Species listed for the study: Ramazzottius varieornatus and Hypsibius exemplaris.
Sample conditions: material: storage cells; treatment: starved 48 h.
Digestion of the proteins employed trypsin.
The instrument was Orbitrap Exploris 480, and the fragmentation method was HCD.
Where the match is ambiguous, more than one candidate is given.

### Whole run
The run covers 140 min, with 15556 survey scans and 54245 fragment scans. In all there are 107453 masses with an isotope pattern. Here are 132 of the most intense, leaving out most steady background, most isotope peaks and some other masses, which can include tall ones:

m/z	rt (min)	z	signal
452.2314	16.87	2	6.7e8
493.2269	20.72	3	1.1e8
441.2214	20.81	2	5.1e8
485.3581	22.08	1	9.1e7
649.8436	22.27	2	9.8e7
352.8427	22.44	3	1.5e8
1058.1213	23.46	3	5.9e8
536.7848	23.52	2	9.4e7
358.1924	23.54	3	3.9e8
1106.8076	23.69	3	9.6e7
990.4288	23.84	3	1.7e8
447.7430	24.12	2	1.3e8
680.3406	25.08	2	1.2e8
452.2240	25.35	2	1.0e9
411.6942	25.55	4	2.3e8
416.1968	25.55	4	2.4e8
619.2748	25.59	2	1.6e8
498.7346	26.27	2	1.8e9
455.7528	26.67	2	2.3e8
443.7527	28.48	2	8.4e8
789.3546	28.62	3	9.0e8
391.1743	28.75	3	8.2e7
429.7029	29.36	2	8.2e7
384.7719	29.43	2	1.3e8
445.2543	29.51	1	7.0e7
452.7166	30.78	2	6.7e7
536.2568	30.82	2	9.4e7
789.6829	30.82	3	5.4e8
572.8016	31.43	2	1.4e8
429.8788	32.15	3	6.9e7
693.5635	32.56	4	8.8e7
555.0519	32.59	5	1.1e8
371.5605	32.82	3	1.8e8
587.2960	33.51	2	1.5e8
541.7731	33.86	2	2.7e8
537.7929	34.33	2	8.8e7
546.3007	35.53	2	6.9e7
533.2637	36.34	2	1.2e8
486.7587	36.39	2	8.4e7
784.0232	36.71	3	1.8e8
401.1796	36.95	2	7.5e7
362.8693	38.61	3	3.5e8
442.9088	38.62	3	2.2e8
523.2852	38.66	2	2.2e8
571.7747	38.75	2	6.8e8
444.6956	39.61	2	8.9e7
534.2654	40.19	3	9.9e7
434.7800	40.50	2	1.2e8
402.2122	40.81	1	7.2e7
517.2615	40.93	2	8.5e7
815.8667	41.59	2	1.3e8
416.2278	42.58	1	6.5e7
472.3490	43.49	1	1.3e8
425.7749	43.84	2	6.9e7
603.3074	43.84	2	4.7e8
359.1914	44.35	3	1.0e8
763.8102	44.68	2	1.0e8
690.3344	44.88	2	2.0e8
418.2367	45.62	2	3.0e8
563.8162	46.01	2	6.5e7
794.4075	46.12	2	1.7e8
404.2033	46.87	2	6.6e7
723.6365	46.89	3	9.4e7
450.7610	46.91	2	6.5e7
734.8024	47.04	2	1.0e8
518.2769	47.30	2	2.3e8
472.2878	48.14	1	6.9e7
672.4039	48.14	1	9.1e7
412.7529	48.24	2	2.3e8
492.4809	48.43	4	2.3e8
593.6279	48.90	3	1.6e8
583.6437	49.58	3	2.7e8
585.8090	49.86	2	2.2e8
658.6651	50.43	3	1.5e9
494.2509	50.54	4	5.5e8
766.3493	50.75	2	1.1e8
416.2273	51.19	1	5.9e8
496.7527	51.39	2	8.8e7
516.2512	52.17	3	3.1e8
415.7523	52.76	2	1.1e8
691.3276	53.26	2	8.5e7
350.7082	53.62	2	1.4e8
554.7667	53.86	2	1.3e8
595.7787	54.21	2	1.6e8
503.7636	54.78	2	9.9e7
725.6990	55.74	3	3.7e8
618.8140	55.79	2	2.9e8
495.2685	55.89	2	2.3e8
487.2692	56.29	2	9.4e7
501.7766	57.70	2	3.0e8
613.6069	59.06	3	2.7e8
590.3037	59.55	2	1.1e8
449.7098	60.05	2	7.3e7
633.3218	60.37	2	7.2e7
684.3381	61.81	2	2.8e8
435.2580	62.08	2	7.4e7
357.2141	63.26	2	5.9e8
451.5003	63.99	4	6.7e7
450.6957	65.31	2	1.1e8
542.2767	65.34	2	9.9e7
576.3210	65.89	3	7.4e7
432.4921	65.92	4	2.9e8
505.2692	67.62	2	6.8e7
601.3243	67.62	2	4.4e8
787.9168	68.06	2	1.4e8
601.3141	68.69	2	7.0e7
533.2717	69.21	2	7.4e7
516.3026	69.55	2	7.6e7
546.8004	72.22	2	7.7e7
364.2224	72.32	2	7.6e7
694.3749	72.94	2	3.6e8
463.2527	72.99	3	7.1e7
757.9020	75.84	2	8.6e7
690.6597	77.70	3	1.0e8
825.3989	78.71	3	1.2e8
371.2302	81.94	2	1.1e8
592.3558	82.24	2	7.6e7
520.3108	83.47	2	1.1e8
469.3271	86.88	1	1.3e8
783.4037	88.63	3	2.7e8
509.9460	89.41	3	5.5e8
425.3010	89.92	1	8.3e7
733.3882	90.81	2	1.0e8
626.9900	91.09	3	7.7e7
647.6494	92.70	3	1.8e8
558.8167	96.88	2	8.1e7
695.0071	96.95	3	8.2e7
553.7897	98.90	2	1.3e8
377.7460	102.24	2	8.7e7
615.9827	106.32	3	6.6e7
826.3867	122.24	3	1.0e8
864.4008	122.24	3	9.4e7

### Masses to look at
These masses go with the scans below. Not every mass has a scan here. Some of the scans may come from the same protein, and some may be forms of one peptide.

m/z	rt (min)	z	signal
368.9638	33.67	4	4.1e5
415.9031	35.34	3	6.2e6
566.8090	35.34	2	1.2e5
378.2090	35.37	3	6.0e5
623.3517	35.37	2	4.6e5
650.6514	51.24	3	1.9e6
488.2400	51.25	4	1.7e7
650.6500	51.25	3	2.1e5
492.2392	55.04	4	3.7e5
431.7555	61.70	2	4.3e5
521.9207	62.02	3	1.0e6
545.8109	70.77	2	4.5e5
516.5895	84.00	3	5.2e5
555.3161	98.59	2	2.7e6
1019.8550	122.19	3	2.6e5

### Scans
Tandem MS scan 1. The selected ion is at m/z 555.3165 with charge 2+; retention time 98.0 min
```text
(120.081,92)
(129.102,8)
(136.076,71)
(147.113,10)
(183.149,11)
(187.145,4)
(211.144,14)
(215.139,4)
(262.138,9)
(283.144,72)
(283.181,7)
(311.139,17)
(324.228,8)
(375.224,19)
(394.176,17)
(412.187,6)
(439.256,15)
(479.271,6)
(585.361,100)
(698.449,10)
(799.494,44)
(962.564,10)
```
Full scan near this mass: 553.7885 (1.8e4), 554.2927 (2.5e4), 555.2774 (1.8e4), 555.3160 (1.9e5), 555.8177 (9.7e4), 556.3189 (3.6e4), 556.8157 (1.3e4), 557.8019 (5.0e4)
Assignments: {"y1": 147.113, "y2": 262.138, "y3": 375.224, "y5": 585.361, "y6": 698.449, "y7": 799.494, "y8": 962.564, "b2": 311.139, "b3": 412.187, "y1-H2O": 129.102, "b3-H2O": 394.176, "a2": 283.144, "internal IP-CO": 183.149, "internal TI-CO": 187.145, "internal IP": 211.144, "internal TI": 215.139, "internal IPL": 324.228, "internal PLLD": 439.256, "imm. F": 120.081, "imm. Y": 136.076}
Matches: {"FYTIPLLDK": 0.99}
From: Vitellogenin domain-containing protein (RvY_01091-1, A0A1D1UL60)

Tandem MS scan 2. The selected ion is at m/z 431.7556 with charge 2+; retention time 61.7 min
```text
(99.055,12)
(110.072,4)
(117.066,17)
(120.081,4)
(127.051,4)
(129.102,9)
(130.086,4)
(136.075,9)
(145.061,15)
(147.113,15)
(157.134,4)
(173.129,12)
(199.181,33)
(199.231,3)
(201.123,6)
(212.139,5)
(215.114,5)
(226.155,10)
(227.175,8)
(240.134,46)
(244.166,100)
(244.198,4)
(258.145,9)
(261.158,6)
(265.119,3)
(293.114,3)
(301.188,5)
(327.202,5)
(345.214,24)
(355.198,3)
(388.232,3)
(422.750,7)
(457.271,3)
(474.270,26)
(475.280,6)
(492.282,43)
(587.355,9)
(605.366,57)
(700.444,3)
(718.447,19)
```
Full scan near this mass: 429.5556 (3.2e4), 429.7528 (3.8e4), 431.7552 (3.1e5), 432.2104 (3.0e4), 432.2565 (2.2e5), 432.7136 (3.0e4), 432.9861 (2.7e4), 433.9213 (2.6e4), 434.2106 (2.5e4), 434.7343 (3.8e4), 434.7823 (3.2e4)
Assignments: {"y1": 147.113, "y2": 244.166, "y3": 345.214, "y4": 492.282, "y5": 605.366, "y6": 718.447, "b2": 145.061, "b3": 258.145, "y1-H2O": 129.102, "y1-NH3": 130.086, "y2-H2O": 226.155, "y3-H2O": 327.202, "y4-H2O": 474.270, "y5-H2O": 587.355, "y6-H2O": 700.444, "b2-H2O": 127.051, "b3-H2O": 240.134, "a2": 117.066, "precursor-H2O^2+": 422.750, "internal SL-CO": 173.129, "internal LI-CO": 199.181, "internal SL": 201.123, "internal LI": 227.175, "internal IF": 261.158, "imm. F": 120.081}
Matches: {"GSLIFTPK": 0.99}
From: Vitellogenin domain-containing protein (RvY_01091-1, A0A1D1UL60)

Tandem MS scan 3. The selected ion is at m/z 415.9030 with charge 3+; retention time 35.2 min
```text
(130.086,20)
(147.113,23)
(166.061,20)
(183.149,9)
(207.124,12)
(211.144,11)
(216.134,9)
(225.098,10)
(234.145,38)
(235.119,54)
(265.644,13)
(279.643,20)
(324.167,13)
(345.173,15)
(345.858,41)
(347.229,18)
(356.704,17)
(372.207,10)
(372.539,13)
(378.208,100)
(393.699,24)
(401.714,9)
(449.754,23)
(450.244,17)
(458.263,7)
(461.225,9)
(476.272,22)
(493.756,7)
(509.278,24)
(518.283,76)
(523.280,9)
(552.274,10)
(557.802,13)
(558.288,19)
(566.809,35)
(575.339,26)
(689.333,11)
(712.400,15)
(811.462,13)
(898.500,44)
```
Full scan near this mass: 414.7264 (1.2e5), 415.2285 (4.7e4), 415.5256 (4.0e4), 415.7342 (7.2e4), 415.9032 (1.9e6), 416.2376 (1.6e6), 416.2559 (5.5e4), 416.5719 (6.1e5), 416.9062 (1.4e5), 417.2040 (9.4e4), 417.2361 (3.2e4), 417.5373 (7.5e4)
Assignments: {"y1": 147.113, "y2": 234.145, "y3": 347.229, "y4": 476.272, "y5": 575.339, "y6": 712.400, "y6^2+": 356.704, "y7": 811.462, "y8": 898.500, "y8^2+": 449.754, "y9^2+": 518.283, "y9^3+": 345.858, "y10^2+": 566.809, "y10^3+": 378.208, "b2": 211.144, "b8^2+": 450.244, "y1-NH3": 130.086, "y2-H2O": 216.134, "y4-H2O": 458.263, "y9-H2O^2+": 509.278, "y10-H2O^2+": 557.802, "a2": 183.149, "internal PH-CO": 207.124, "internal HS": 225.098, "internal PH": 235.119, "internal HSV": 324.167, "internal HSVH": 461.225}
Matches: {"IPHSVHVELSK": 0.99}
From: Vitellogenin domain-containing protein (RvY_01091-1, A0A1D1UL60)

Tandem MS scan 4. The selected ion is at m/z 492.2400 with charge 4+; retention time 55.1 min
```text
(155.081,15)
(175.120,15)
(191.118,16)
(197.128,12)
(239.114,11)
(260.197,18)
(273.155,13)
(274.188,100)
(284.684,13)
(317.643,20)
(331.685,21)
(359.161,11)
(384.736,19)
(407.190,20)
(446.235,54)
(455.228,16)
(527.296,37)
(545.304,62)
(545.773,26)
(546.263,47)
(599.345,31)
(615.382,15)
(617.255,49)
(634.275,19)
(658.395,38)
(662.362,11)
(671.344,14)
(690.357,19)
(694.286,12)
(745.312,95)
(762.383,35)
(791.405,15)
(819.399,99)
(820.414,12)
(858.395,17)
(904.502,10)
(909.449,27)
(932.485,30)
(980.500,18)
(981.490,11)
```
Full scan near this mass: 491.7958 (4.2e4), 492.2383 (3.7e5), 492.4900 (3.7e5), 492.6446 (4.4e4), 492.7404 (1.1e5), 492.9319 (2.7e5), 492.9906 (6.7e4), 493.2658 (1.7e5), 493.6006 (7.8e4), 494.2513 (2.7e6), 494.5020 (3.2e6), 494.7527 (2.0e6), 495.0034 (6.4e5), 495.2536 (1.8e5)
Assignments: {"y2": 260.197, "y5": 599.345, "y6": 762.383, "y7": 909.449, "y7^2+": 455.228, "b5": 617.255, "b6": 745.312, "b7": 858.395, "y9-H2O^2+": 545.773, "y9-NH3^2+": 546.263}
Matches: {"TERDDQLQAFM(+31.99)TTHIK": 0.90}
From: Vitellogenin domain-containing protein (RvY_01091-1, A0A1D1UL60)

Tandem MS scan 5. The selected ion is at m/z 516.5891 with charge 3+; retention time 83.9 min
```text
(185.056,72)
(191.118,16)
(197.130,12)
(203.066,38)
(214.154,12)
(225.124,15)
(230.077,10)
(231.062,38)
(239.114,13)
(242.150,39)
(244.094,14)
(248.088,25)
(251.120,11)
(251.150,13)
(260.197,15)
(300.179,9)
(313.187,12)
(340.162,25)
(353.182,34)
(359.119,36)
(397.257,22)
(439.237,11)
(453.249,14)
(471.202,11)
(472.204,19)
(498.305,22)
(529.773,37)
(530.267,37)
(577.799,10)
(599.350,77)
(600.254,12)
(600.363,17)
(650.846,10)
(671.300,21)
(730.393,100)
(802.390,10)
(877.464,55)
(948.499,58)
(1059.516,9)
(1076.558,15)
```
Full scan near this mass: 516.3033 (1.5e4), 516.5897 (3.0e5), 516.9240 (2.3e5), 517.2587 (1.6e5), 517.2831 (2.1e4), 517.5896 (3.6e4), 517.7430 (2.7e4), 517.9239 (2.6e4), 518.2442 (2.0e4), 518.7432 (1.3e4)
Assignments: {"y2": 260.197, "y3": 397.257, "y4": 498.305, "y5": 599.350, "y5^2+": 300.179, "y6": 730.393, "y7": 877.464, "y7^2+": 439.237, "y8": 948.499, "y9": 1076.558, "b2": 231.062, "b3": 359.119, "b4": 472.204, "b6": 671.300, "y9-H2O^2+": 529.773, "y9-NH3^2+": 530.267, "y11-NH3^2+": 650.846, "a2": 203.066, "internal QL-CO": 214.154, "internal TH": 239.114, "internal QL": 242.150, "internal DQ": 244.094, "internal HI": 251.150, "internal LQA": 313.187, "internal TTH": 340.162, "internal TTHI": 453.249, "internal MTTH": 471.202}
Matches: {"DDQLQAFMTTHIK": 0.99}
From: Vitellogenin domain-containing protein (RvY_01091-1, A0A1D1UL60)

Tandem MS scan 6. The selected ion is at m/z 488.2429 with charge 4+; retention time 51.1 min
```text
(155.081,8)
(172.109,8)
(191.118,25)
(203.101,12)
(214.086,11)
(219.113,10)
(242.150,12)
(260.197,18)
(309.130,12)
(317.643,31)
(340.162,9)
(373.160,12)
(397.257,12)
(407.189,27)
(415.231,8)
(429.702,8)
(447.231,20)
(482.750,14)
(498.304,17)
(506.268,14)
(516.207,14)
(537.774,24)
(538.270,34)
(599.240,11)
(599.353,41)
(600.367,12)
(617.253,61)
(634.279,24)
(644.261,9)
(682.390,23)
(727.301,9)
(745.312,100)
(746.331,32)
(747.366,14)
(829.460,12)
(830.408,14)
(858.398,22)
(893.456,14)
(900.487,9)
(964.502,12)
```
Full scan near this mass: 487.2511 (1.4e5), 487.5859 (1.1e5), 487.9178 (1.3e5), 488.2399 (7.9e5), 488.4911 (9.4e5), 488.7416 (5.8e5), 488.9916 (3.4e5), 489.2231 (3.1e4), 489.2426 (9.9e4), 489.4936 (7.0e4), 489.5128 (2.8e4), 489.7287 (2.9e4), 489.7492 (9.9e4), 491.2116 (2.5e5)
Relative to scan 4, the neutral mass is about 15.99 Da lighter. Recurring here: scan 4's b5, b6, b7, y2 and y5. Moved by the same mass, divided by the ion's charge: that scan's y7 to 893.456, y7^2+ to 447.231.
Assignments: {"y2": 260.197, "y3": 397.257, "y4": 498.304, "y5": 599.353, "y7": 893.456, "y7^2+": 447.231, "y8": 964.502, "y8^2+": 482.750, "b5": 617.253, "b5^2+": 309.130, "b6": 745.312, "b6^2+": 373.160, "b7": 858.398, "b7^2+": 429.702, "y6-CH4SO": 682.390, "y7-CH4SO": 829.460, "y7-CH4SO^2+": 415.231, "y9-H2O^2+": 537.774, "y9-NH3^2+": 538.270, "b5-H2O": 599.240, "b6-H2O": 727.301, "a2": 203.101, "a7": 830.408, "internal AF-CO": 191.118, "internal AF": 219.113, "internal QL": 242.150, "internal TTH": 340.162, "internal ERDD": 516.207}
Matches: {"TERDDQLQAFM(+15.99)TTHIK": 0.90}
From: Vitellogenin domain-containing protein (RvY_01091-1, A0A1D1UL60)

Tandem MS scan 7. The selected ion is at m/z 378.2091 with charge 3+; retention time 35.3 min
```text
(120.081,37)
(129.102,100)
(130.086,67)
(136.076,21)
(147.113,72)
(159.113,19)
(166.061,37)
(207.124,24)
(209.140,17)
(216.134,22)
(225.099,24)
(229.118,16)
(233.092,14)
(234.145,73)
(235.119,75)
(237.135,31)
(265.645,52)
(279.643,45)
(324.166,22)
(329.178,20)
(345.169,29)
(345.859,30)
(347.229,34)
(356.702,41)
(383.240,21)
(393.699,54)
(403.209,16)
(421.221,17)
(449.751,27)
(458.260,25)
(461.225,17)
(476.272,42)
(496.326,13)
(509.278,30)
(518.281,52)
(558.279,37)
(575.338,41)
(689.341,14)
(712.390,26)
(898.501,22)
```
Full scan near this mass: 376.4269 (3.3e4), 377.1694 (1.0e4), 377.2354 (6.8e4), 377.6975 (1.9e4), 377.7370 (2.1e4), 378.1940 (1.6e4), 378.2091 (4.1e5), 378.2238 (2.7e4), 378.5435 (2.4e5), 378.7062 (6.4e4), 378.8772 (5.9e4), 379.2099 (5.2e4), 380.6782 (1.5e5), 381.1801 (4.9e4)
Against scan 3, this peptide measures about 113.08 Da lighter. The two peak together, so the shorter may have broken off the longer in the ion source. Shared peaks include scan 3's y4, y5, y6, y6^2+, y8, y8^2+, y9^2+ and y9^3+. Moved by the same mass, divided by the ion's charge: scan 3's b8^2+ to 393.699 (b7^2+ here).
Assignments: {"y1": 147.113, "y2": 234.145, "y3": 347.229, "y4": 476.272, "y5": 575.338, "y6": 712.390, "y6^2+": 356.702, "y8": 898.501, "y8^2+": 449.751, "y9^2+": 518.281, "y9^3+": 345.859, "b2": 235.119, "b4": 421.221, "b5": 558.279, "b5^2+": 279.643, "b6^2+": 329.178, "b7^2+": 393.699, "y1-H2O": 129.102, "y1-NH3": 130.086, "y2-H2O": 216.134, "y4-H2O": 458.260, "y9-H2O^2+": 509.278, "b4-H2O": 403.209, "a2": 207.124, "internal VH-CO": 209.140, "internal HS": 225.099, "internal VE": 229.118, "internal VH": 237.135, "internal HSV": 324.166, "internal HSVH": 461.225}
Matches: {"PHSVHVELSK": 0.99}
From: Vitellogenin domain-containing protein (RvY_01091-1, A0A1D1UL60)

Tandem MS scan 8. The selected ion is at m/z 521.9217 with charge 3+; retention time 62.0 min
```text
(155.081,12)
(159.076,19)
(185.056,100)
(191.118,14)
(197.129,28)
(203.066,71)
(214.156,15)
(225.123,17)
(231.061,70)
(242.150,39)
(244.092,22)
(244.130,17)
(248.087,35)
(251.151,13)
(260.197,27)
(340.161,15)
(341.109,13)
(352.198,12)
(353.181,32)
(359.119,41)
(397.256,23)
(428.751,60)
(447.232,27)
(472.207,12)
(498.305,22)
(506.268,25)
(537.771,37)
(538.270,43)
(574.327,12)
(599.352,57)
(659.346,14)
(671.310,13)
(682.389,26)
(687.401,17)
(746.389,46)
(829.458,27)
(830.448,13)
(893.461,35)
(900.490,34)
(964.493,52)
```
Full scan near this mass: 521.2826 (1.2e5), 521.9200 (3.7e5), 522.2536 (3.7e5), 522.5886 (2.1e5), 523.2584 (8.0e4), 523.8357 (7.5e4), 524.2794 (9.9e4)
Relative to scan 5, this peptide measures about 16.00 Da heavier. Shared peaks include scan 5's b2, b3, b4, y2, y3, y4 and y5. Shifted by that mass, divided by the ion's charge: scan 5's y6 to 746.389, y7 to 893.461, y7^2+ to 447.232, y8 to 964.493.
Assignments: {"y2": 260.197, "y3": 397.256, "y4": 498.305, "y5": 599.352, "y6": 746.389, "y7": 893.461, "y7^2+": 447.232, "y8": 964.493, "b2": 231.061, "b3": 359.119, "b4": 472.207, "y6-CH4SO": 682.389, "y7-CH4SO": 829.458, "y8-CH4SO": 900.490, "y9-H2O^2+": 537.771, "y9-NH3^2+": 538.270, "b3-H2O": 341.109, "a2": 203.066, "internal QL-CO": 214.156, "internal QL": 242.150, "internal DQ": 244.092, "internal HI": 251.151, "internal TTH": 340.161, "internal THI": 352.198}
Matches: {"DDQLQAFM(+15.99)TTHIK": 0.99}
From: Vitellogenin domain-containing protein (RvY_01091-1, A0A1D1UL60)

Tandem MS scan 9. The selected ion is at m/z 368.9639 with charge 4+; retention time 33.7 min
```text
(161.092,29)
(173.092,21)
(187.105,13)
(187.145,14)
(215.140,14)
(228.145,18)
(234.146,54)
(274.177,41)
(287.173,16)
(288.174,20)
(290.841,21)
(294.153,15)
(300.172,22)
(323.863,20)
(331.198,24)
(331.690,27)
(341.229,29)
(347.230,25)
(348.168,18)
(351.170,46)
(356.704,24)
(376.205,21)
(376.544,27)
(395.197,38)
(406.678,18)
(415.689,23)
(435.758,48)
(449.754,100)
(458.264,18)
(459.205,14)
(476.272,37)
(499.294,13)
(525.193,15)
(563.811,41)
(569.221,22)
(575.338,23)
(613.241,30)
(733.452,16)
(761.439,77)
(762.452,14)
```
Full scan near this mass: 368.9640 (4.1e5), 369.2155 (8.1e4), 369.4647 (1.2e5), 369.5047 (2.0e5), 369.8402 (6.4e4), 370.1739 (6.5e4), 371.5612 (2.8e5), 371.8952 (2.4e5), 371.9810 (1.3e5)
Relative to scan 3, this peptide measures about 227.14 Da heavier. Recurring here: scan 3's y2, y3, y4 and y6^2+. Shifted by that mass, divided by the ion's charge: scan 3's b8^2+ to 563.811 (b10^2+ here).
Assignments: {"y2": 234.146, "y3": 347.230, "y4": 476.272, "y6^2+": 356.704, "b2": 228.145, "b3": 341.229, "b5": 575.338, "b5^2+": 288.174, "b6^2+": 331.690, "b7": 761.439, "b8^2+": 449.754, "b8^3+": 300.172, "b9^2+": 499.294, "b10^2+": 563.811, "b10^3+": 376.205, "y4-H2O": 458.264, "a7": 733.452}
Matches: {"ARIPHSVHVELSK": 0.99}
From: Vitellogenin domain-containing protein (RvY_01091-1, A0A1D1UL60)

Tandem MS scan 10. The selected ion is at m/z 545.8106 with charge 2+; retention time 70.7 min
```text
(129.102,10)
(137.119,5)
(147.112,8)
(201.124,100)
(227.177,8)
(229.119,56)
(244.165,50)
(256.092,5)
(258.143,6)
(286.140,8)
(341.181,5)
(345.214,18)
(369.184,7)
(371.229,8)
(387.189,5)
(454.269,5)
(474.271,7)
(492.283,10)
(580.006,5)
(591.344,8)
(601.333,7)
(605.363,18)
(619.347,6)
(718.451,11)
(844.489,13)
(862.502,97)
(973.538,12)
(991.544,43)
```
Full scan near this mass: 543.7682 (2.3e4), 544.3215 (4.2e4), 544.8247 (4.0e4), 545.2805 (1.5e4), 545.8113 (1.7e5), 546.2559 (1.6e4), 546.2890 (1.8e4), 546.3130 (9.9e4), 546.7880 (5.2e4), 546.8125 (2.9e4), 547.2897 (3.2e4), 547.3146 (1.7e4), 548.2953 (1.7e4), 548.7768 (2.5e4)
Relative to scan 2, this peptide measures about 228.11 Da heavier. The peaks in common include scan 2's y1, y2, y3, y4, y5 and y6.
Assignments: {"y1": 147.112, "y2": 244.165, "y3": 345.214, "y4": 492.283, "y5": 605.363, "y6": 718.451, "y8": 862.502, "y9": 991.544, "b2": 229.119, "b3": 286.140, "y1-H2O": 129.102, "y4-H2O": 474.271, "y8-H2O": 844.489, "y9-H2O": 973.538, "a2": 201.124, "a3": 258.143, "internal LI": 227.177, "internal GSLI": 371.229, "internal EGSL": 387.189}
Matches: {"VEGSLIFTPK": 0.99}
From: Vitellogenin domain-containing protein (RvY_01091-1, A0A1D1UL60)

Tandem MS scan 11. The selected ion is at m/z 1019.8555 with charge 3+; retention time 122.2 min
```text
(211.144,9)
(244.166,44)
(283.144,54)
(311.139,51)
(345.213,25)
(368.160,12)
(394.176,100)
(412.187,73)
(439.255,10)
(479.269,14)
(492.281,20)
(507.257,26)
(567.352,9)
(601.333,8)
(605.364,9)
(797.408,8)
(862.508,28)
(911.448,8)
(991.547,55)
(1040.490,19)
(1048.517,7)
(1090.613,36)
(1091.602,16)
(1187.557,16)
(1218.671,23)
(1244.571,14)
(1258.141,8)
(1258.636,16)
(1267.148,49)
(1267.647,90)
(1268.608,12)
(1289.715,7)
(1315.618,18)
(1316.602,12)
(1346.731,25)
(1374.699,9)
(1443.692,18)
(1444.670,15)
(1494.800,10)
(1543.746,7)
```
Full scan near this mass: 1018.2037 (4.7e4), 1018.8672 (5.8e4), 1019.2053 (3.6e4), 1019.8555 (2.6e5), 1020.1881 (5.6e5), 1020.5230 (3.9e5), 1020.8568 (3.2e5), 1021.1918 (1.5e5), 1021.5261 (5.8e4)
Relative to scan 10, this peptide measures about 1966.94 Da heavier. Recurring here: scan 10's y2, y3, y4, y5, y8 and y9.
Assignments: {"y2": 244.166, "y3": 345.213, "y4": 492.281, "y5": 605.364, "y8": 862.508, "y9": 991.547, "y10": 1090.613, "y11": 1218.671, "y12": 1289.715, "y13": 1346.731, "y23^2+": 1267.148, "b2": 311.139, "b3": 412.187, "y11-NH3^2+": 601.333, "y23-H2O^2+": 1258.141, "y23-NH3^2+": 1258.636, "b3-H2O": 394.176, "b4-H2O": 507.257, "a2": 283.144, "internal IP": 211.144, "internal PLLD": 439.255, "internal PLLDK": 567.352, "y23^2+ isotope": 1267.647}
Matches: {"FYTIPLLDKDDNEFGAQVEGSLIFTPK": 0.99}
From: Vitellogenin domain-containing protein (RvY_01091-1, A0A1D1UL60)

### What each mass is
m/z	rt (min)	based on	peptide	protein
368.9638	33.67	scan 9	ARIPHSVHVELSK	Vitellogenin domain-containing protein (A0A1D1UL60)
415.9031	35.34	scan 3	IPHSVHVELSK	Vitellogenin domain-containing protein (A0A1D1UL60)
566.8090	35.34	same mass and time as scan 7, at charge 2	PHSVHVELSK	Vitellogenin domain-containing protein (A0A1D1UL60)
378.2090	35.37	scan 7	PHSVHVELSK	Vitellogenin domain-containing protein (A0A1D1UL60)
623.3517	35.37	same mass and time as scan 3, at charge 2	IPHSVHVELSK	Vitellogenin domain-containing protein (A0A1D1UL60)
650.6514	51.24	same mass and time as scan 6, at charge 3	TERDDQLQAFM(+15.99)TTHIK	Vitellogenin domain-containing protein (A0A1D1UL60)
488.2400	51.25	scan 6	TERDDQLQAFM(+15.99)TTHIK	Vitellogenin domain-containing protein (A0A1D1UL60)
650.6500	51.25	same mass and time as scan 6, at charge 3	TERDDQLQAFM(+15.99)TTHIK	Vitellogenin domain-containing protein (A0A1D1UL60)
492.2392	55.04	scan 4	TERDDQLQAFM(+31.99)TTHIK	Vitellogenin domain-containing protein (A0A1D1UL60)
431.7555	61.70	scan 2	GSLIFTPK	Vitellogenin domain-containing protein (A0A1D1UL60)
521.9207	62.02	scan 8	DDQLQAFM(+15.99)TTHIK	Vitellogenin domain-containing protein (A0A1D1UL60)
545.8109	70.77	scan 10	VEGSLIFTPK	Vitellogenin domain-containing protein (A0A1D1UL60)
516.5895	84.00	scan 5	DDQLQAFMTTHIK	Vitellogenin domain-containing protein (A0A1D1UL60)
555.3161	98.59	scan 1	FYTIPLLDK	Vitellogenin domain-containing protein (A0A1D1UL60)
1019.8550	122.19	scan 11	FYTIPLLDKDDNEFGAQVEGSLIFTPK	Vitellogenin domain-containing protein (A0A1D1UL60)

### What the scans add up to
- Scans 1, 2, 3, 4, 5, 6, 7, 8, 9, 10 and 11: 9 peptides of Vitellogenin domain-containing protein (RvY_01091-1, A0A1D1UL60). These scans cover residues 681-696 and 729-768 of its 3233 residues.